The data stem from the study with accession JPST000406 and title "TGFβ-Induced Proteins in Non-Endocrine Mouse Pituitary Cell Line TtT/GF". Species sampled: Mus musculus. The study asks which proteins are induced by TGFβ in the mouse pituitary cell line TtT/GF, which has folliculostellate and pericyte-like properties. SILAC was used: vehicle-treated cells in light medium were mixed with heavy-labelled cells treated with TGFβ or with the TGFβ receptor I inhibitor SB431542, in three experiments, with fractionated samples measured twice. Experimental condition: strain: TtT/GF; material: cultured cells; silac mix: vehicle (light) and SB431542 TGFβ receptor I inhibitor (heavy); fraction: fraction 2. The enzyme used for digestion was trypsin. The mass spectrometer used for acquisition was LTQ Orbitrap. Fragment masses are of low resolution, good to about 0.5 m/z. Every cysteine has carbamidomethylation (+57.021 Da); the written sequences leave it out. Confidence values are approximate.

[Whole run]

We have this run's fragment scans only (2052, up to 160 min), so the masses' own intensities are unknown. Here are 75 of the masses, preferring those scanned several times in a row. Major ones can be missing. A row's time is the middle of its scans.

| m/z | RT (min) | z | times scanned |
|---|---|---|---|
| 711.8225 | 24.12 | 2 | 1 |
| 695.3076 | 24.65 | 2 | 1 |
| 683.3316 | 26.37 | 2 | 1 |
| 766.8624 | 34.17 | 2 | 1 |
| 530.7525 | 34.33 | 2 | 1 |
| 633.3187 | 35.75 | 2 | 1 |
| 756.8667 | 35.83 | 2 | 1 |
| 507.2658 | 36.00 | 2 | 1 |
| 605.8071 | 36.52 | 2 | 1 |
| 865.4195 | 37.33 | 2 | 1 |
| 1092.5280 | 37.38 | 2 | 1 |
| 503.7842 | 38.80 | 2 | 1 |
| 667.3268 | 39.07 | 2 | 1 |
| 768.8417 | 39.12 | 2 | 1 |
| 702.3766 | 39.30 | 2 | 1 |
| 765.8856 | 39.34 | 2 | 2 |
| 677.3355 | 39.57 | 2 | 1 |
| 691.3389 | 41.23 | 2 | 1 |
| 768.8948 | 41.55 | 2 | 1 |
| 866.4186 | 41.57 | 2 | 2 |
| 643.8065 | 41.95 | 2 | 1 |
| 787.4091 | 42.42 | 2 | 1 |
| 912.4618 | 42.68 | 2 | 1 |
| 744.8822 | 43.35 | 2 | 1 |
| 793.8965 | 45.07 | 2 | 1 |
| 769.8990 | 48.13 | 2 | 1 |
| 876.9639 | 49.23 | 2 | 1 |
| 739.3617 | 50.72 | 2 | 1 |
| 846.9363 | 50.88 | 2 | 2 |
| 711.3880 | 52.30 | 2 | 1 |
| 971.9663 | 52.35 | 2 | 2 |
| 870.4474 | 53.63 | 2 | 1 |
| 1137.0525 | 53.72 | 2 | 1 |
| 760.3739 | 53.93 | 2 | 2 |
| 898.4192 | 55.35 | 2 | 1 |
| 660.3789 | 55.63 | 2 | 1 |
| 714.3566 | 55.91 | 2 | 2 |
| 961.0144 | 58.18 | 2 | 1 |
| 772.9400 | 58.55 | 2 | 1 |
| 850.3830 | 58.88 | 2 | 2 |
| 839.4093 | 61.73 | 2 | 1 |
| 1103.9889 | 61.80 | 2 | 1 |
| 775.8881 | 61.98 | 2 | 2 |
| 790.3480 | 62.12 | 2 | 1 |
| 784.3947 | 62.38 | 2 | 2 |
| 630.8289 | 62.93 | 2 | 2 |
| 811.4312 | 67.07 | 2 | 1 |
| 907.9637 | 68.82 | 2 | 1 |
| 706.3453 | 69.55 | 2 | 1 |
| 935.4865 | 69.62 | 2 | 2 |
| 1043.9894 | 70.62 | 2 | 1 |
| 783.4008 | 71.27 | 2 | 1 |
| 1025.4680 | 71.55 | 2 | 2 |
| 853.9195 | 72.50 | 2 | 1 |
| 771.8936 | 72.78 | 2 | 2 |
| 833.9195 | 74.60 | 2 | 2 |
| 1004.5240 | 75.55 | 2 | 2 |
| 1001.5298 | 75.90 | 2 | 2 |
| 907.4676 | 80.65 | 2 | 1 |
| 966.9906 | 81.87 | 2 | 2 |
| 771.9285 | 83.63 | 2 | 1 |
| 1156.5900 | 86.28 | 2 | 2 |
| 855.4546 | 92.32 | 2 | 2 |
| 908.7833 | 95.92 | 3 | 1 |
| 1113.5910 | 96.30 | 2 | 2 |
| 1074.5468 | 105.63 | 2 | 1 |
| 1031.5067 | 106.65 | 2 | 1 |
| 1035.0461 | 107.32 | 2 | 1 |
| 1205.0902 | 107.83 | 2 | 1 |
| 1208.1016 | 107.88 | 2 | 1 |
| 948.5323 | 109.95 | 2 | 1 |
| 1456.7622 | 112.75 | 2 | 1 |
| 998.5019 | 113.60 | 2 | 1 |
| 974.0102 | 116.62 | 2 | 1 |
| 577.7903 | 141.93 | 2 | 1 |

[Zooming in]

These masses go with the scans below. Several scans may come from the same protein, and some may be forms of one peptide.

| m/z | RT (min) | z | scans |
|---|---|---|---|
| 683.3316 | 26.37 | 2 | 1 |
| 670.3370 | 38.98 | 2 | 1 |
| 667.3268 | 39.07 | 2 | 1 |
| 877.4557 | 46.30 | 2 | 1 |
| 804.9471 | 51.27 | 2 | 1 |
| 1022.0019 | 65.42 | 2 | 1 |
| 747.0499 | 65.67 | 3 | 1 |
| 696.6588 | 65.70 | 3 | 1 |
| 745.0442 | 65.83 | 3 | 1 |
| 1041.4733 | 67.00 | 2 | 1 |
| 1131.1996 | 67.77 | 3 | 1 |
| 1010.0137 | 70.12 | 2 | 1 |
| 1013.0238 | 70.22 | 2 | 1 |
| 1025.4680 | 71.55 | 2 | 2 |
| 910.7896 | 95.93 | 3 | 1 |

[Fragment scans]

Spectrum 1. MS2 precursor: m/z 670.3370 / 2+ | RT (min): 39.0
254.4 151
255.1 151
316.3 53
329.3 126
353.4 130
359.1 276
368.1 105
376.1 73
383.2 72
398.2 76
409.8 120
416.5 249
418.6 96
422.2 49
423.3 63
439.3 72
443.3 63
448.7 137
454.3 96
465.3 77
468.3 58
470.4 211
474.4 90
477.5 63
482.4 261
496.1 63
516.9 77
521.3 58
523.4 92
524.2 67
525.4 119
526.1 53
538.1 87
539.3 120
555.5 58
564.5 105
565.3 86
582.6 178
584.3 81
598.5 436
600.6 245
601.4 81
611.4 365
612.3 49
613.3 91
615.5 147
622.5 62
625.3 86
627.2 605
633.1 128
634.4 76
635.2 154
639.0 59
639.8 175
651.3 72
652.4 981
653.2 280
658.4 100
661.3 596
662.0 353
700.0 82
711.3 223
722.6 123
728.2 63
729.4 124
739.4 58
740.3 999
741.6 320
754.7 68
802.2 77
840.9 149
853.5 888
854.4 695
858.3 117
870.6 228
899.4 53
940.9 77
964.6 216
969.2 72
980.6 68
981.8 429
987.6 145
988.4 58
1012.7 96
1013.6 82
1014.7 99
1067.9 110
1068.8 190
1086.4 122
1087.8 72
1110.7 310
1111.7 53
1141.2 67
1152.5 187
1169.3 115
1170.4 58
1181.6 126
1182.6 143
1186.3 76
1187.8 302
What each peak is:
ion	m/z
y2	254.4
y3	353.4
y4	482.4
y5	611.4
y6	740.3
y7	853.5
y8	981.8
y9	1110.7
y10	1181.6
y11^2	635.2
b4	359.1
b6	600.6
b7	729.4
b9	987.6
b11	1187.8
y4-17	465.3
y8-17	964.6
b5-17	470.4
b6-18 or y10-18^2	582.6
parent-18^2	661.3
b6 isotope	601.4
y5 isotope	612.3
b9 isotope	988.4
y9 isotope	1111.7
ID: ASAEQIEEEVTK[Label:13C(6)]
Estimated confidence: 99%
Source protein: Histidine--tRNA ligase, cytoplasmic (Hars1, Q61035)

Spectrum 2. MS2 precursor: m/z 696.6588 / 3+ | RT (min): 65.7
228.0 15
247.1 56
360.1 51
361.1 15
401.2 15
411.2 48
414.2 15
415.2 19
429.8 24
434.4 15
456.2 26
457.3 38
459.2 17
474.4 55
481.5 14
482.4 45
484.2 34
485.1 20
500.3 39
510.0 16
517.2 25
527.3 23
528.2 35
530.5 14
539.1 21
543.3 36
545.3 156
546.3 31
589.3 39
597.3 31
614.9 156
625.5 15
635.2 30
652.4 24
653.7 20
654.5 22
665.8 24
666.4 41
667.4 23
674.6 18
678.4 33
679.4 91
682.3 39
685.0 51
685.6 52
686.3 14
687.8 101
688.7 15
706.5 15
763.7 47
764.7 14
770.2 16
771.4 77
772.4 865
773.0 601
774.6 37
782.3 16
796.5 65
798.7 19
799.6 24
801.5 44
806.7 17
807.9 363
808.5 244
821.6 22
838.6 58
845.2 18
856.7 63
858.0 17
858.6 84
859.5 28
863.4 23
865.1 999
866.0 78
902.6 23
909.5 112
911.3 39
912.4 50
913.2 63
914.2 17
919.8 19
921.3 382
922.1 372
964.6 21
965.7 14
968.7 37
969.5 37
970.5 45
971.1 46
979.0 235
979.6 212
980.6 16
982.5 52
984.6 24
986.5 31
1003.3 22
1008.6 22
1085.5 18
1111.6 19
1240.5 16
What each peak is:
ion	m/z
y4	589.3
y6	801.5
y7	858.6
y8	986.5
y11^2	666.4
y13^2	772.4
y14^2	807.9
y15^2	865.1
y16^2	921.3
y16^3	614.9
y17^2	979.0
b2	247.1
b3	360.1
b4	474.4
b5	545.3
b5-18	527.3
b3 isotope	361.1
b5 isotope	546.3
y7 isotope	859.5
ID: MDINAPDMDVQGPDWHLK[Label:13C(6)]
Estimated confidence: 99%
Source protein: AHNAK nucleoprotein (Ahnak, E9Q616)

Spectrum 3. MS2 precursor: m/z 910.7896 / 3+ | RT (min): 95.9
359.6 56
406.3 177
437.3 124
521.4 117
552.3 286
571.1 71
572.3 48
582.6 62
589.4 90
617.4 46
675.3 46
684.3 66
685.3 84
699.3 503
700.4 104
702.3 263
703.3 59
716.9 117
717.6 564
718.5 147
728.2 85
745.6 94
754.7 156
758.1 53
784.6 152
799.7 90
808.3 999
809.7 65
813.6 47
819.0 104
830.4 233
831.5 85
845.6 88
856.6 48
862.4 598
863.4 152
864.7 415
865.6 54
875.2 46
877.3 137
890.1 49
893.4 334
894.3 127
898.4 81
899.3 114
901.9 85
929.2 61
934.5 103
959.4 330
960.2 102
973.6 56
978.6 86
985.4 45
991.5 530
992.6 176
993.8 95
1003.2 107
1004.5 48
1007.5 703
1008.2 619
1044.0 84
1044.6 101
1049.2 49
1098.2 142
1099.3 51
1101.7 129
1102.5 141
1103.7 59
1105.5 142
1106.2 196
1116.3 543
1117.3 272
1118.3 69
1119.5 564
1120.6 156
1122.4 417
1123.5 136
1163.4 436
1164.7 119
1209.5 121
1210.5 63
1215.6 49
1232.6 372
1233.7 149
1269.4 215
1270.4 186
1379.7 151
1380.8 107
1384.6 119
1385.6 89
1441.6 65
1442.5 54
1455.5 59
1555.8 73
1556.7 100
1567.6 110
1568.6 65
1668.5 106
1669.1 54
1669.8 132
What each peak is:
ion	m/z
y3	406.3
y4	521.4
y6	717.6
y8	978.6
y10^2	582.6
y14^2	808.3
y16^2	929.2
y18^2	1044.0
b12^2	728.2
b13^2	784.6
b15^2	877.3
b17^2	1007.5
b19^2	1105.5
b20^2	1163.4
b8-18	985.4
y15^2 or y7	864.7
y6 isotope	718.5
ID: MYSYVTEELPQLINANFPVDPQR[Label:13C(6)]
Estimated confidence: 99%
Source protein: S-formylglutathione hydrolase (Esd, Q9R0P3)

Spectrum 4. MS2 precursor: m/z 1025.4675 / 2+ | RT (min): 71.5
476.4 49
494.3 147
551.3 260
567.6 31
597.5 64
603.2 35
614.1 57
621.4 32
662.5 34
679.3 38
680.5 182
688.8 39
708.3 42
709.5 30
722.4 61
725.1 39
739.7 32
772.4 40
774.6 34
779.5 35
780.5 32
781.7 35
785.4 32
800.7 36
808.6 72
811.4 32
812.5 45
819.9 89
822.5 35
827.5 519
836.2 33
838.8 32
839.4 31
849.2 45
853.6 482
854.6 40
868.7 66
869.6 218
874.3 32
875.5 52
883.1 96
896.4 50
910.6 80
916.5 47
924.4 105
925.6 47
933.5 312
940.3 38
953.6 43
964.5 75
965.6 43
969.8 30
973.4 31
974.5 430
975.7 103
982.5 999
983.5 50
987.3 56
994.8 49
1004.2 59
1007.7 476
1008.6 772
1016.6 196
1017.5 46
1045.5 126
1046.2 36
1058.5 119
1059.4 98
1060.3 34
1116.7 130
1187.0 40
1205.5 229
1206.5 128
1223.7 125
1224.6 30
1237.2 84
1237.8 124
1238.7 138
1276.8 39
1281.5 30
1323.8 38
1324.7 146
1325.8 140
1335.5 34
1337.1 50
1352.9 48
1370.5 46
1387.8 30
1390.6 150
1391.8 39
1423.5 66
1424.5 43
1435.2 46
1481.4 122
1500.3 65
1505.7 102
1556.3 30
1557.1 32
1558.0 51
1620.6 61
What each peak is:
ion	m/z
y4	494.3
y5	551.3
y6	680.5
y7	827.5
y8	974.5
y9	1045.5
y10	1116.7
y12	1390.6
y13	1505.7
y14	1620.6
y16^2	883.1
y17^2	933.5
b12	1223.7
b13	1370.5
y17-18^2	924.4
b11-18	1058.5
b12-18	1205.5
parent-18^2	1016.6
y8 isotope	975.7
b11-18 isotope	1059.4
b12 isotope	1224.6
ID: LATGSDDNCAAFFEGPPFK[Label:13C(6)]
Estimated confidence: 99%
Source protein: WD repeat-containing protein 1 (Wdr1, O88342)

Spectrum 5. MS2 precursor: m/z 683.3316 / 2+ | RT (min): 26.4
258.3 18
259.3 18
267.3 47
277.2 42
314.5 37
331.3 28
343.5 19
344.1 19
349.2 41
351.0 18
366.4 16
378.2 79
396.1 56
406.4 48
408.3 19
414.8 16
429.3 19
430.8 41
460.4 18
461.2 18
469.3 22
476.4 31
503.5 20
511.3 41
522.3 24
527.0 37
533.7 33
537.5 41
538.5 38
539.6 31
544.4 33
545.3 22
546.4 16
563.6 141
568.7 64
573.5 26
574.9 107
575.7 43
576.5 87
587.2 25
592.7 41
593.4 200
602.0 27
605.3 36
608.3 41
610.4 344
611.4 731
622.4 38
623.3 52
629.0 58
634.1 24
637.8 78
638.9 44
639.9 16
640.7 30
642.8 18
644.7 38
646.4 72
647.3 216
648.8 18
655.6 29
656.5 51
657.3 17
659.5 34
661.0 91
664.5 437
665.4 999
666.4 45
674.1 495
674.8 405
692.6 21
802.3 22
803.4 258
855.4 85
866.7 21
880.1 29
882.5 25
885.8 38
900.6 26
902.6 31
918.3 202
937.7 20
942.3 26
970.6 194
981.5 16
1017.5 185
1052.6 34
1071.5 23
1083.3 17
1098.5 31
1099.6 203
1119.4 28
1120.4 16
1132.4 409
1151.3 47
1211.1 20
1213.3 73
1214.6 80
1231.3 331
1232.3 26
What each peak is:
ion	m/z
y2	267.3
y3	396.1
y4	511.3
y6	803.4
y7	918.3
y8	1017.5
y9	1132.4
y10	1231.3
b3	349.2
b5	563.6
b7	855.4
b8	970.6
b9	1099.6
y3-18	378.2
y10-17	1214.6
b3-18	331.3
parent-18^2	674.8
y10 isotope	1232.3
ID: K[Label:13C(6)]VDVDEYDENK[Label:13C(6)]
Estimated confidence: 99%
Source protein: Actin-related protein 2/3 complex subunit 5 (Arpc5, Q9CPW4)

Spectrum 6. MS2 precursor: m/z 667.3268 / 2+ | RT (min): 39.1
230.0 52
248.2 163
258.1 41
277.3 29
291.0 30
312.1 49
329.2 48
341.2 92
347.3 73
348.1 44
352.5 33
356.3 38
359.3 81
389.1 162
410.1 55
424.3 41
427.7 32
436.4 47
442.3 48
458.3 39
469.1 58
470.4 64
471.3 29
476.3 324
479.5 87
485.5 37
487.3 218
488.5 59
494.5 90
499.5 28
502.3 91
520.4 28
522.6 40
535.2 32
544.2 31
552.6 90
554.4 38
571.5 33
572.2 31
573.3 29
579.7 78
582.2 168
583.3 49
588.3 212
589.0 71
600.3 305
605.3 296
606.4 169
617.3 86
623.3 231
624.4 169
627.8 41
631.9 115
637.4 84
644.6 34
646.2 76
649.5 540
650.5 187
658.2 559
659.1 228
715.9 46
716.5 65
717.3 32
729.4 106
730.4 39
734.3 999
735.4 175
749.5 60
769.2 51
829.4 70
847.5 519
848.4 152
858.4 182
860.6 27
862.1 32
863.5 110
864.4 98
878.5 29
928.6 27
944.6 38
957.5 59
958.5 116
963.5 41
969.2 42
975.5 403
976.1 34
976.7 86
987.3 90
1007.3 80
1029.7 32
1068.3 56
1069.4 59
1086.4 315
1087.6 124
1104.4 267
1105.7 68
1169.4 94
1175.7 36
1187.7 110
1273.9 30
Against scan 1, this peptide measures about 6.02 Da lighter. Recurring here: scan 1's b4, b6, b7, b9 and b11. Shifted by that mass: that scan's y2 to 248.2, y3 to 347.3, y4 to 476.3, y5 to 605.3, y6 to 734.3.
What each peak is:
ion	m/z
y2	248.2
y3	347.3
y4	476.3
y5	605.3
y6	734.3
y7	847.5
y8	975.5
y9	1104.4
y11^2	631.9
b4	359.3
b5	487.3
b6	600.3
b7	729.4
b8	858.4
b9	987.3
b10	1086.4
b11	1187.7
y3-18	329.2
y4-18	458.3
y7-18	829.4
y8-18	957.5
y8-17	958.5
b4-18	341.2
b5-18	469.1
b6-18	582.2
y5-17 or y10^2	588.3
parent-18^2	658.2
b7 isotope	730.4
y6 isotope	735.4
y7 isotope	848.4
ID: ASAEQIEEEVTK
Estimated confidence: 99%
Source protein: Histidine--tRNA ligase, cytoplasmic (Hars1, Q61035)

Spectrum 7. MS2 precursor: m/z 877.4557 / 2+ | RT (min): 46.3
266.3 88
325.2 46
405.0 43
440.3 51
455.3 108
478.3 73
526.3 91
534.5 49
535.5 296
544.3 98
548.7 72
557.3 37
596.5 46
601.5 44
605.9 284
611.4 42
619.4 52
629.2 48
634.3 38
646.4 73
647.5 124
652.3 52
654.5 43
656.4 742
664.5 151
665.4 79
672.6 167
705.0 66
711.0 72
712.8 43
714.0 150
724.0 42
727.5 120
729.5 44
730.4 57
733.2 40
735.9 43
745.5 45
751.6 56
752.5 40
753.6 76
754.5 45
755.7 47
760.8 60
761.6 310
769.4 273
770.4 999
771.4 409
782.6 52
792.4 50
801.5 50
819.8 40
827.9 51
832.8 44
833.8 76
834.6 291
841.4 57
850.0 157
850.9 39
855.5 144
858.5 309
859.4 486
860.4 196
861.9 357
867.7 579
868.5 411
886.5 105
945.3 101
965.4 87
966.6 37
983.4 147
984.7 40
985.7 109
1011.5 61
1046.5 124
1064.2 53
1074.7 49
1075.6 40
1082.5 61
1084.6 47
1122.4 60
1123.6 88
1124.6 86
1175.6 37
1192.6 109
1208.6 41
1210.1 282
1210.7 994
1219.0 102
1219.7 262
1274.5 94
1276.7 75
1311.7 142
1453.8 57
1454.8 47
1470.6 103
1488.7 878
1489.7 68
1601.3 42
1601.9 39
What each peak is:
ion	m/z
y2	266.3
y4	478.3
y5	535.5
y6	672.6
y8	886.5
y9	985.7
y10^2	557.3
y11	1210.7
y11^2	605.9
y12	1311.7
y12^2	656.4
y13^2	714.0
y14^2	770.4
y15^2	827.9
b5	544.3
b7	769.4
b9	983.4
b10	1082.5
b11	1219.7
b12	1276.7
b14	1488.7
b15	1601.9
y6-18	654.5
y7-18	753.6
y11-18	1192.6
y12-18^2	647.5
y14-18^2	761.6
b5-18	526.3
b9-18	965.4
b14-18	1470.6
b14 isotope	1489.7
ID: VDIDTPQVDVHGPDLK[Label:13C(6)]
Estimated confidence: 99%
Source protein: AHNAK nucleoprotein (Ahnak, E9Q616)

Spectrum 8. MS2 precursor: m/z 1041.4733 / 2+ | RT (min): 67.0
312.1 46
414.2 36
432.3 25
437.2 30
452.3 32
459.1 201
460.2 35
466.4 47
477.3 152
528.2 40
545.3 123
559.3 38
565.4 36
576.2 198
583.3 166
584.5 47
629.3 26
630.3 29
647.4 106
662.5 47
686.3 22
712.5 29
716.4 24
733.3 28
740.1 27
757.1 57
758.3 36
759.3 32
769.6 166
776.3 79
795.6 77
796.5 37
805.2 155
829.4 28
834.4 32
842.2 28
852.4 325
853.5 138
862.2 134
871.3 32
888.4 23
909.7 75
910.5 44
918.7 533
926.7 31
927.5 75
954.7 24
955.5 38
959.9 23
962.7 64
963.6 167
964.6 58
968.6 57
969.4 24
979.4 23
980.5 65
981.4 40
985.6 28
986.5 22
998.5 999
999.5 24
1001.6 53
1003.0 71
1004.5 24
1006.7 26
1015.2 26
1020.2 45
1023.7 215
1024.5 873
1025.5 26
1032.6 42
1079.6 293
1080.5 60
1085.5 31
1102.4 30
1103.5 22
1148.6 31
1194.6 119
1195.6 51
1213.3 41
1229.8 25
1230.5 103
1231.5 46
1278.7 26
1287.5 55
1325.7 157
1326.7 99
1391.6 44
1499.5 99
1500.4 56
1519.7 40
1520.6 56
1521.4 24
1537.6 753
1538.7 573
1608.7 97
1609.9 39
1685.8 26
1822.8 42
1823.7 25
Against scan 2, this peptide measures about 6.02 Da lighter. Shared peaks include that scan's b5. Shifted by that mass, divided by the ion's charge: that scan's y4 to 583.3, y6 to 795.6, y7 to 852.4, y8 to 980.5, y13^2 to 769.6.
What each peak is:
ion	m/z
y4	583.3
y6	795.6
y7	852.4
y8	980.5
y9	1079.6
y10	1194.6
y11	1325.7
y13	1537.6
y13^2	769.6
y14	1608.7
y14^2	805.2
y15^2	862.2
y16^2	918.7
b5	545.3
b8	888.4
b10	1102.4
b11	1230.5
b12	1287.5
b14	1499.5
b15	1685.8
b16	1822.8
y4-18	565.4
y7-18	834.4
y8-17	963.6
y13-18	1519.7
y13-17	1520.6
b5-17	528.2
b8-17	871.3
b10-17	1085.5
parent-18^2	1032.6
y4 isotope	584.5
y6 isotope	796.5
y7 isotope	853.5
y8-17 isotope	964.6
y8 isotope	981.4
y9 isotope	1080.5
b10 isotope	1103.5
y10 isotope	1195.6
b11 isotope	1231.5
y11 isotope	1326.7
b14 isotope	1500.4
y13-17 isotope	1521.4
y13 isotope	1538.7
y14 isotope	1609.9
b16 isotope	1823.7
ID: MDINAPDMDVQGPDWHLK
Estimated confidence: 99%
Source protein: AHNAK nucleoprotein (Ahnak, E9Q616)

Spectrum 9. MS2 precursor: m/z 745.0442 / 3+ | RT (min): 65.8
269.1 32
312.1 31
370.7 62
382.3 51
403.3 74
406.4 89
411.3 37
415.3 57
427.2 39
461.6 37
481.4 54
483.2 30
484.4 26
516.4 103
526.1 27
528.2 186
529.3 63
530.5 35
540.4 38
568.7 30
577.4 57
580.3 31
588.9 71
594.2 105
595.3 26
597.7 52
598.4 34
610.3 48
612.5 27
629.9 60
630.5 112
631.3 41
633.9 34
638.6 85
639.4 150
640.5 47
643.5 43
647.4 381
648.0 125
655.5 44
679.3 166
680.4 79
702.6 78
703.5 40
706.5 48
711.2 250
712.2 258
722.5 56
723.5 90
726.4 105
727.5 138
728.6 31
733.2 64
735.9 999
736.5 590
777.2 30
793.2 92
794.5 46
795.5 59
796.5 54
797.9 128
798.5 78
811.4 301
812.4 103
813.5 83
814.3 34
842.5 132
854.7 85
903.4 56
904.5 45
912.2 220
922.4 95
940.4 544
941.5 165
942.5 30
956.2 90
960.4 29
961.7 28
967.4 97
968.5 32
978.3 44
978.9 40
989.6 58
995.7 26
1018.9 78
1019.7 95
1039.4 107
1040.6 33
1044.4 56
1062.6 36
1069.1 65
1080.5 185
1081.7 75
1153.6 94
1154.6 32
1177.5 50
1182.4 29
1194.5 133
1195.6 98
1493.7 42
What each peak is:
ion	m/z
y3	415.3
y4	528.2
y7	811.4
y7^2	406.4
y8	940.4
y9	1039.4
y10	1153.6
y10^2	577.4
y11^2	633.9
y13^2	711.2
y15^2	797.9
y16^2	854.7
y17^2	912.2
y19^2	1018.9
b3	312.1
b5	526.1
b6	639.4
b7	726.4
b10	967.4
b11	1080.5
b12	1194.5
b12^2	597.7
b13^2	647.4
b15	1493.7
y7-18	793.2
y8-18	922.4
b12-17	1177.5
y20^3 or b14^2	712.2
y4 isotope	529.3
b6 isotope	640.5
y7 isotope	812.4
y8 isotope	941.5
b10 isotope	968.5
y9 isotope	1040.6
b11 isotope	1081.7
y10 isotope	1154.6
b12 isotope	1195.6
ID: VPDVDISSPGINVEAPDIHMK
Estimated confidence: 99%
Source protein: AHNAK nucleoprotein (Ahnak, E9Q616)

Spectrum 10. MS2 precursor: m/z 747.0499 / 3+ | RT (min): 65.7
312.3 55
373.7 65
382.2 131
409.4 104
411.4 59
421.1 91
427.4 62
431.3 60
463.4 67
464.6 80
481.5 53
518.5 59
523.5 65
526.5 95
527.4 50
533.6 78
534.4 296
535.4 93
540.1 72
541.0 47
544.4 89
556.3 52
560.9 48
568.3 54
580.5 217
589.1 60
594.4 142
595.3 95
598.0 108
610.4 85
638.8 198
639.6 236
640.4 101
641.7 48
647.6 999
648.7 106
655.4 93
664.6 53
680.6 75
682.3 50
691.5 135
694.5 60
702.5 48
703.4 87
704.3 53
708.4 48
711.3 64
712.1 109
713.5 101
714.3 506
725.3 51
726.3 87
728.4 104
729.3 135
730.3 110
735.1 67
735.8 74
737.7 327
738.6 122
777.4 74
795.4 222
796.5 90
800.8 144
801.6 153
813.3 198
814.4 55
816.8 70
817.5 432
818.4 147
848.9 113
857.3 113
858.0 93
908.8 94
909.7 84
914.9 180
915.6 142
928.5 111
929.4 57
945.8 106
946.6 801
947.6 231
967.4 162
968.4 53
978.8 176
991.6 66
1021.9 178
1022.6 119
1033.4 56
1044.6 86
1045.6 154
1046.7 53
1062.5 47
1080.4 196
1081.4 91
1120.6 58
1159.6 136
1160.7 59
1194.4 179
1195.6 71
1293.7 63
Relative to scan 9, this peptide measures about 6.02 Da heavier. Shared peaks include that scan's b5, b6, b7, b10, b11, b12, b12^2 and b13^2. Shifted by that mass, divided by the ion's charge: scan 9's y4 to 534.4, y7 to 817.5, y7^2 to 409.4, y8 to 946.6, y9 to 1045.6.
What each peak is:
ion	m/z
y4	534.4
y7	817.5
y7^2	409.4
y8	946.6
y9	1045.6
y10	1159.6
y10^2	580.5
y15^2	800.8
y17^2	914.9
b3	312.3
b4	411.4
b5	526.5
b6	639.6
b7	726.3
b8	813.3
b10	967.4
b11	1080.4
b12	1194.4
b12^2	598.0
b13	1293.7
b13^2	647.6
b14^2	712.1
b19^2	978.8
y6-18	728.4
y8-18	928.5
b8-18	795.4
y13^2 or y20^3	714.3
y4 isotope	535.4
b6 isotope	640.4
b8-18 isotope	796.5
b8 isotope	814.4
y7 isotope	818.4
y8-18 isotope	929.4
y8 isotope	947.6
b10 isotope	968.4
y9 isotope	1046.7
b11 isotope	1081.4
y10 isotope	1160.7
b12 isotope	1195.6
ID: VPDVDISSPGINVEAPDIHMK[Label:13C(6)]
Estimated confidence: 99%
Source protein: AHNAK nucleoprotein (Ahnak, E9Q616)

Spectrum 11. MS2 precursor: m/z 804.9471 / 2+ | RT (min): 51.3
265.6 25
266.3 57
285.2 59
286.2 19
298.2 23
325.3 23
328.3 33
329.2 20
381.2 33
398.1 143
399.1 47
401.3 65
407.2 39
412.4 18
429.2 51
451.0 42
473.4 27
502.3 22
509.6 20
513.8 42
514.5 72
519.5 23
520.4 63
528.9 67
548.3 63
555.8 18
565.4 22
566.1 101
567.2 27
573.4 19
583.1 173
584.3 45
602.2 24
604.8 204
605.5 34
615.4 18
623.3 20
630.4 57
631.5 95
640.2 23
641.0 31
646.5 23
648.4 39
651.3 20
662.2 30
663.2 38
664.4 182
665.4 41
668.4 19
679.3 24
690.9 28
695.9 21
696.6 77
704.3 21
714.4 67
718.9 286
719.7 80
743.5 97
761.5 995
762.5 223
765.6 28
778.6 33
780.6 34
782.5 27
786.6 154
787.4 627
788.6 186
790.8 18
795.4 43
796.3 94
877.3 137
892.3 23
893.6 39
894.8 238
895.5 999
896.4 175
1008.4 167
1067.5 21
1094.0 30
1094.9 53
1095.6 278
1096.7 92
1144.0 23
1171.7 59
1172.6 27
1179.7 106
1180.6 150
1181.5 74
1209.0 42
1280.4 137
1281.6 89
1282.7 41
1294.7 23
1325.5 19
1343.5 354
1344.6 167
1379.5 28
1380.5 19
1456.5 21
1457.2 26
What each peak is:
ion	m/z
y2	266.3
y3	381.2
y6	664.4
y8	895.5
y9	1008.4
y10	1095.6
y11^2	604.8
y13^2	718.9
b4	401.3
b7	714.4
b11	1171.7
b13	1343.5
y8-18	877.3
b6-18	583.1
y6 isotope	665.4
y8 isotope	896.4
y10 isotope	1096.7
b11 isotope	1172.6
b13 isotope	1344.6
ID: GDLDISIPK[Label:13C(6)]PEGDLK[Label:13C(6)]
Estimated confidence: 99%
Source protein: AHNAK nucleoprotein (Ahnak, E9Q616)

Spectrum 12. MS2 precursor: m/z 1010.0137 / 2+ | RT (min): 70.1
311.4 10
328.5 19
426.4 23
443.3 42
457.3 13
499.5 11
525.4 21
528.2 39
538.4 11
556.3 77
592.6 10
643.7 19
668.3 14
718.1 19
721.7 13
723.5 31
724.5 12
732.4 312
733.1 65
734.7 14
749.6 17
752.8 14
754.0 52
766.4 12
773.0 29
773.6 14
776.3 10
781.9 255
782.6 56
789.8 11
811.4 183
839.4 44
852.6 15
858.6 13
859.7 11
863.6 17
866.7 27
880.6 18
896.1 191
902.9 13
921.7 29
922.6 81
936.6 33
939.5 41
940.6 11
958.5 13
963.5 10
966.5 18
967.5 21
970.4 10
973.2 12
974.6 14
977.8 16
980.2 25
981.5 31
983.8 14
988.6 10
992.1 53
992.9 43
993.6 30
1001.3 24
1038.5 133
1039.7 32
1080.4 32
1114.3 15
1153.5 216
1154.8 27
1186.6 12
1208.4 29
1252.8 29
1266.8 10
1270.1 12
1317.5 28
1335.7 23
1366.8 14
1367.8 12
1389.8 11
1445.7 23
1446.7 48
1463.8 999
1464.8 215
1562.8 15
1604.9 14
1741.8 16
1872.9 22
What each peak is:
ion	m/z
y7	811.4
y8	939.5
y9	1038.5
y10	1153.5
y13	1463.8
y13^2	732.4
y14^2	781.9
y15^2	839.4
y16^2	896.1
b5	556.3
b9	981.5
b16	1741.8
b17	1872.9
y8-17	922.6
y13-18	1445.7
y13-17	1446.7
y13-18^2	723.5
y14-18^2	773.0
y8 isotope	940.6
y9 isotope	1039.7
y13 isotope	1464.8
ID: LDIDVPNVDVQGPELHMK
Estimated confidence: 99%
Source protein: AHNAK nucleoprotein (Ahnak, E9Q616)

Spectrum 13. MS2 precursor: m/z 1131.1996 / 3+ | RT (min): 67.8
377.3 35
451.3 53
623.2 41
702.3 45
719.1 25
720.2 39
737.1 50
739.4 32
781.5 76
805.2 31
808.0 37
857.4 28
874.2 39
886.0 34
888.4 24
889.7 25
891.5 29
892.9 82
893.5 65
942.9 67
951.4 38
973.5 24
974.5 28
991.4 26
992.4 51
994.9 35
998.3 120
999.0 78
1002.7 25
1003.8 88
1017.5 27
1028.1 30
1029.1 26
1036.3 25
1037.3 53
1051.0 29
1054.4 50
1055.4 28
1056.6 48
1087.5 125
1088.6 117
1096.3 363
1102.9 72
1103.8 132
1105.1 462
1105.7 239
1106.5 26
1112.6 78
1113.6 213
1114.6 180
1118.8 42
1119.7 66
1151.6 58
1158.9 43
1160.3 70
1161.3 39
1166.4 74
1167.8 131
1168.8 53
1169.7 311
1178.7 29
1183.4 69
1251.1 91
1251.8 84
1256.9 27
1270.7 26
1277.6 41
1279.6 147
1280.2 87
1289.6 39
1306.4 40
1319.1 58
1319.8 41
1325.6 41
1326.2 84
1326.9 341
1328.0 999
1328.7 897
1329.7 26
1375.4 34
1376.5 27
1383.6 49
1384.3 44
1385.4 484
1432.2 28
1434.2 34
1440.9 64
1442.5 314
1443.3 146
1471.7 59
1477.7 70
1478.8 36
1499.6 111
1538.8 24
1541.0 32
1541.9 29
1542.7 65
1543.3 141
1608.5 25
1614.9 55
What each peak is:
ion	m/z
y4	451.3
y8	781.5
y10	951.4
y12	1151.6
y16	1477.7
y16^2	739.4
y17	1614.9
y17^2	808.0
y18^2	857.4
y19^2	892.9
y22^2	1056.6
y23^2	1105.1
y24^2	1169.7
y25^2	1251.1
y26^2	1279.6
y27^2	1328.0
y28^2	1385.4
y29^2	1442.5
b5	623.2
b8	891.5
b9	1054.4
b10	1183.4
y23-18^2	1096.3
b6-17	720.2
b18-17^2	998.3
y30^2 or b30^2	1499.6
b9 isotope	1055.4
y16 isotope	1478.8
ID: CFSIDNPGYEPEVVAVHPGGDTVAVGGTDGNVR[Label:13C(6)]
Estimated confidence: 99%
Source protein: WD repeat-containing protein 1 (Wdr1, O88342)

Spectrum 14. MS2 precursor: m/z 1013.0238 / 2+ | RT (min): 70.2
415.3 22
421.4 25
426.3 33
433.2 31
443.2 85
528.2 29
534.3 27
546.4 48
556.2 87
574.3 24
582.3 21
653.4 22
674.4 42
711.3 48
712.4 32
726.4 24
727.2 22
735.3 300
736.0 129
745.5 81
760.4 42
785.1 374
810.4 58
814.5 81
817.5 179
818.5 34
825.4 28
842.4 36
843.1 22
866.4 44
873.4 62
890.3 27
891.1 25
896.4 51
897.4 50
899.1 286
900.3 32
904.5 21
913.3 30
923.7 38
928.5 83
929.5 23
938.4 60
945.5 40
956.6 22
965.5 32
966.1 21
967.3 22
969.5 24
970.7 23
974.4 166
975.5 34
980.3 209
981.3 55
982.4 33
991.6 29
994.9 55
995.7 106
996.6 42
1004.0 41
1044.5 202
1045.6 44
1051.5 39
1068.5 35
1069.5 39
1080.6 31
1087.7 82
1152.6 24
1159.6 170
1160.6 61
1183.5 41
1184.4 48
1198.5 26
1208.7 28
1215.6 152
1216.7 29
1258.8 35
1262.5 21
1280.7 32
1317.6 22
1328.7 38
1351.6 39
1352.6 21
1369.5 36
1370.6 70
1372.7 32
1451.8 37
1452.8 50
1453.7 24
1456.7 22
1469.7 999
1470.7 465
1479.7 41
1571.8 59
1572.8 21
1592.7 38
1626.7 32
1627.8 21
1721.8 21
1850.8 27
Compared with scan 12, the neutral mass is about 6.02 Da heavier. Shared peaks include that scan's b5. Moved by the same mass: that scan's y7 to 817.5, y8 to 945.5, y9 to 1044.5, y10 to 1159.6, y13 to 1469.7.
What each peak is:
ion	m/z
y4	534.3
y6	760.4
y7	817.5
y8	945.5
y9	1044.5
y10	1159.6
y12	1372.7
y13	1469.7
y13^2	735.3
y14^2	785.1
y16^2	899.1
b5	556.2
b6	653.4
b8	866.4
b10	1080.6
b11	1208.7
y8-17	928.5
y13-18	1451.8
y13-17	1452.8
a5	528.2
y7 isotope	818.5
y8-17 isotope	929.5
y9 isotope	1045.6
y10 isotope	1160.6
y13-17 isotope	1453.7
y13 isotope	1470.7
ID: LDIDVPNVDVQGPELHMK[Label:13C(6)]
Estimated confidence: 99%
Source protein: AHNAK nucleoprotein (Ahnak, E9Q616)

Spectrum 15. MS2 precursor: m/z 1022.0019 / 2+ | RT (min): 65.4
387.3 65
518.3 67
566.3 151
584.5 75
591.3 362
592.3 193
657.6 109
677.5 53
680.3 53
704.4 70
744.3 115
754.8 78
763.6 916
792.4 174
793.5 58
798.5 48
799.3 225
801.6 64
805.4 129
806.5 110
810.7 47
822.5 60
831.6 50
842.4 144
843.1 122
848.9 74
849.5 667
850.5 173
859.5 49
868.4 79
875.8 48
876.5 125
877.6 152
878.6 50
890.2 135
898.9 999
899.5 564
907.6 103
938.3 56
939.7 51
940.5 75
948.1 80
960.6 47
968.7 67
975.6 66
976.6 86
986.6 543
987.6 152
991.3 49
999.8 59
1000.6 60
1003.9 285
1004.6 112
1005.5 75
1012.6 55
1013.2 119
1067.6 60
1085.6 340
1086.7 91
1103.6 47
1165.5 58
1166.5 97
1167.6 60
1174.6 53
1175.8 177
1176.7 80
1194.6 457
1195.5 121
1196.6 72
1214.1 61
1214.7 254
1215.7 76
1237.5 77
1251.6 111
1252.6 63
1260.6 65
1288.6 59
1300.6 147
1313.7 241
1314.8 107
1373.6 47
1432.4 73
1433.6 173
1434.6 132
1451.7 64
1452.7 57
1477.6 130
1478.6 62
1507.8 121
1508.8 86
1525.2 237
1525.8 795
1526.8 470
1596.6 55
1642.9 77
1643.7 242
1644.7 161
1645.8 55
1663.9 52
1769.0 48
What each peak is:
ion	m/z
y4	566.3
y6	792.4
y7	849.5
y8	986.6
y9	1085.6
y10	1214.7
y11	1313.7
y11^2	657.6
y13	1525.8
y13^2	763.6
y14^2	799.3
y15^2	842.4
y16^2	898.9
b5	518.3
b11	1194.6
b12	1251.6
b14	1477.6
y5-18	677.5
y9-18	1067.6
y13-18	1507.8
y16-18^2	890.2
b9-18	940.5
a11	1166.5
parent-18^2	1013.2
y6 isotope	793.5
y7 isotope	850.5
y8 isotope	987.6
y9 isotope	1086.7
b11 isotope	1195.5
y10 isotope	1215.7
b12 isotope	1252.6
y11 isotope	1314.8
b14 isotope	1478.6
y13 isotope	1526.8
ID: MDISAPDVEVHGPEWNLK[Label:13C(6)]
Estimated confidence: 99%
Source protein: AHNAK nucleoprotein (Ahnak, E9Q616)

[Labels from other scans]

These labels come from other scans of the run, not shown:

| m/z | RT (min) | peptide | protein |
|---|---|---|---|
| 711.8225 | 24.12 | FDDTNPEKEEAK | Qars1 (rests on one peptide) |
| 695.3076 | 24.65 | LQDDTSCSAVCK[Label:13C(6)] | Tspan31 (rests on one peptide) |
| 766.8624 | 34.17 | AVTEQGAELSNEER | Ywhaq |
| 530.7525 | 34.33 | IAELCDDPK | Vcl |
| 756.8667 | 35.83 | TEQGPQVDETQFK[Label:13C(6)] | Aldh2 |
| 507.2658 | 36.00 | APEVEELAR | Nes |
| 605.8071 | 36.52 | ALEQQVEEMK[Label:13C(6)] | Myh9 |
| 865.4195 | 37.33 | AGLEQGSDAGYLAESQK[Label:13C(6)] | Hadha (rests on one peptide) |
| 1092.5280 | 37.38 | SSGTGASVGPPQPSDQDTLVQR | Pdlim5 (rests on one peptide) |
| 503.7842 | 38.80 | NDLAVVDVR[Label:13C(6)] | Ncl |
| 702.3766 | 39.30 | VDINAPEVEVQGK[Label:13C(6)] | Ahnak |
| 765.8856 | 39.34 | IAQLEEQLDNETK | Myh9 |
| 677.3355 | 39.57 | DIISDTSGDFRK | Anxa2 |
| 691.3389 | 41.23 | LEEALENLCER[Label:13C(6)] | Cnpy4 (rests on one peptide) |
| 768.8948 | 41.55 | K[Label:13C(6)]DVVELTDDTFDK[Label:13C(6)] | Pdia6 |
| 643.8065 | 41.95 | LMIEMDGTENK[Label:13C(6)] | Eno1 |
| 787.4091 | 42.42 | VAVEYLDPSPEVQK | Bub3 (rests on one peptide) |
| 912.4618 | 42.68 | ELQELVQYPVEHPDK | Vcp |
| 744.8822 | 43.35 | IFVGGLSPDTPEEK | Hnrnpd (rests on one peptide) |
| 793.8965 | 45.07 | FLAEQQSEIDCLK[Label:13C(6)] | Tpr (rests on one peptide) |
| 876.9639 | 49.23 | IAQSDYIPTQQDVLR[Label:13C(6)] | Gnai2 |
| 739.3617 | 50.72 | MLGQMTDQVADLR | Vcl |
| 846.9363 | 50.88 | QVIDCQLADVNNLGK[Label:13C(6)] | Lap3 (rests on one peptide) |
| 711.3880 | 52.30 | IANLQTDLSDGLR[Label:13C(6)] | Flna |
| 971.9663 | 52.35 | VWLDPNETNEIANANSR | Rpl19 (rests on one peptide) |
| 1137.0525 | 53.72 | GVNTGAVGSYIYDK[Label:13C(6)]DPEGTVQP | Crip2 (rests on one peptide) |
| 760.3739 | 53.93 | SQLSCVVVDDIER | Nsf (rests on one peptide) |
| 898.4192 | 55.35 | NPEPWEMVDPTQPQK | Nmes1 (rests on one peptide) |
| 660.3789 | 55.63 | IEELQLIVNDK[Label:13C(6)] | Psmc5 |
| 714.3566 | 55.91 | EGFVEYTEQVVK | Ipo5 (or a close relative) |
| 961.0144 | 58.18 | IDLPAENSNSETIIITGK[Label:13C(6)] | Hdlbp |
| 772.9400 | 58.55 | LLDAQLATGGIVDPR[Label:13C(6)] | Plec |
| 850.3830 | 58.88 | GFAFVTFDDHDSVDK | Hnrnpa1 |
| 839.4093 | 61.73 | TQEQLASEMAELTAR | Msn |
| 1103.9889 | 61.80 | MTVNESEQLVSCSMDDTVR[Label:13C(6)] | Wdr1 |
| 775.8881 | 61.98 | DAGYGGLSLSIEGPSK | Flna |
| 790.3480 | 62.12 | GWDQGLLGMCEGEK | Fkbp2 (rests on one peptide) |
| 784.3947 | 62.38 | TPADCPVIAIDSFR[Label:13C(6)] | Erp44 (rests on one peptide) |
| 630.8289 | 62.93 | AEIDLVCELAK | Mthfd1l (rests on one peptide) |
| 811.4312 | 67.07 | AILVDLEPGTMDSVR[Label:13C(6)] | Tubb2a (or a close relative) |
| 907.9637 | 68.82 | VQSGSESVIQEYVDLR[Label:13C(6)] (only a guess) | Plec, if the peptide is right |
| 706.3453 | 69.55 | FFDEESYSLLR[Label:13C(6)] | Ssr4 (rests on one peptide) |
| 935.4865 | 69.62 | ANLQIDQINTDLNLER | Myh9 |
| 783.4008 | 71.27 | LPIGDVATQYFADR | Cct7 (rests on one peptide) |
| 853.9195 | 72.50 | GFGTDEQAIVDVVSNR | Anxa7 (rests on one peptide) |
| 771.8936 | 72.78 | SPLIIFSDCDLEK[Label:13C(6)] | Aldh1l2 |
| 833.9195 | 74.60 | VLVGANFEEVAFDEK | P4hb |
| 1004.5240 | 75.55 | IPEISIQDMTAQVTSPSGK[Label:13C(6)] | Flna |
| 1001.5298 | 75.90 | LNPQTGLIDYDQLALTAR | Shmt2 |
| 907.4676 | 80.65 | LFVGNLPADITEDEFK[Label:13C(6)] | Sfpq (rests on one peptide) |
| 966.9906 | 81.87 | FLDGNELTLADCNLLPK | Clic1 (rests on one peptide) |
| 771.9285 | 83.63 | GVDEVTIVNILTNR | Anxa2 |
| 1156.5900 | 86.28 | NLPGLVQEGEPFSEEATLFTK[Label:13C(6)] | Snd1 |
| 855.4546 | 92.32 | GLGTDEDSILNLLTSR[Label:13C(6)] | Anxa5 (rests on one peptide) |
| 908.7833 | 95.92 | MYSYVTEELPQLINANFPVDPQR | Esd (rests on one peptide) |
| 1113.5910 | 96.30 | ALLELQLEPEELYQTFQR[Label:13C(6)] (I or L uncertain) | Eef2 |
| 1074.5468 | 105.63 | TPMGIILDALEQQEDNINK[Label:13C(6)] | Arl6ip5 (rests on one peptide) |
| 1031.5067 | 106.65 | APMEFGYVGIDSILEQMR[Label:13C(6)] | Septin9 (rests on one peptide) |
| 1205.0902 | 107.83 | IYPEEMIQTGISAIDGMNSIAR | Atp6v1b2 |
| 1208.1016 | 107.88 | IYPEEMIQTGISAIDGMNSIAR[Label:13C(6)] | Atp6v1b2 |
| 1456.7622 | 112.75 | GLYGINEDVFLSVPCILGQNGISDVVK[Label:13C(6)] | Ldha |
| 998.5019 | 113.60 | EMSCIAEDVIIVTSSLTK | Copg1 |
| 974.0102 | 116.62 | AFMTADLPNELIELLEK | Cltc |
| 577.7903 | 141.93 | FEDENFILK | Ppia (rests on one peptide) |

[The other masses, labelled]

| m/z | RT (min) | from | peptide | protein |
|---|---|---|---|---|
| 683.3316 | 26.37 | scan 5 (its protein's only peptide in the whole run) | K[Label:13C(6)]VDVDEYDENK[Label:13C(6)] | Arpc5 (rests on one peptide) |
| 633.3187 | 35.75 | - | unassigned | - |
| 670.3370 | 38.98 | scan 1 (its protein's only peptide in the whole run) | ASAEQIEEEVTK[Label:13C(6)] | Hars1 (rests on one peptide) |
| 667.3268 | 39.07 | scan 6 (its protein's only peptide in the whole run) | ASAEQIEEEVTK | Hars1 (rests on one peptide) |
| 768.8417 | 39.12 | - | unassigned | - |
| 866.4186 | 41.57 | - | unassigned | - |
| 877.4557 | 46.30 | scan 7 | VDIDTPQVDVHGPDLK[Label:13C(6)] | Ahnak |
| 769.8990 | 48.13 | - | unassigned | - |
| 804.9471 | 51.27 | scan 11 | GDLDISIPK[Label:13C(6)]PEGDLK[Label:13C(6)] | Ahnak |
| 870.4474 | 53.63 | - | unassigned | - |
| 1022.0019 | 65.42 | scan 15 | MDISAPDVEVHGPEWNLK[Label:13C(6)] | Ahnak |
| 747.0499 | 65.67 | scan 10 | VPDVDISSPGINVEAPDIHMK[Label:13C(6)] | Ahnak |
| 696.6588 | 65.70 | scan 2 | MDINAPDMDVQGPDWHLK[Label:13C(6)] | Ahnak |
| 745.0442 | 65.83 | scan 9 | VPDVDISSPGINVEAPDIHMK | Ahnak |
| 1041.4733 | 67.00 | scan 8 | MDINAPDMDVQGPDWHLK | Ahnak |
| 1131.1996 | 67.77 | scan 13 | CFSIDNPGYEPEVVAVHPGGDTVAVGGTDGNVR[Label:13C(6)] | Wdr1 |
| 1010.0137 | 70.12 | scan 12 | LDIDVPNVDVQGPELHMK | Ahnak |
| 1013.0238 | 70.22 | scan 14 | LDIDVPNVDVQGPELHMK[Label:13C(6)] | Ahnak |
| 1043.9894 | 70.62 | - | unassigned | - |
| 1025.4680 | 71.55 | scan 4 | LATGSDDNCAAFFEGPPFK[Label:13C(6)] | Wdr1 |
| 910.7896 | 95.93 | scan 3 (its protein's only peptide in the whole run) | MYSYVTEELPQLINANFPVDPQR[Label:13C(6)] | Esd (rests on one peptide) |
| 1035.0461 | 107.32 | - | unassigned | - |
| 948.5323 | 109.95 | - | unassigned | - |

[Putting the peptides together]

- Scans 2, 7, 8, 9, 10, 11, 12, 14 and 15: 6 peptides of AHNAK nucleoprotein (Ahnak, E9Q616). These scans cover residues 616-633, 732-747, 858-875, 1359-1376, 4313-4327 and 4899-4919 of its 5656 residues.
- Scans 4 and 13: 2 peptides of WD repeat-containing protein 1 (Wdr1, O88342). These scans cover residues 162-180 and 438-470 of its 606 residues.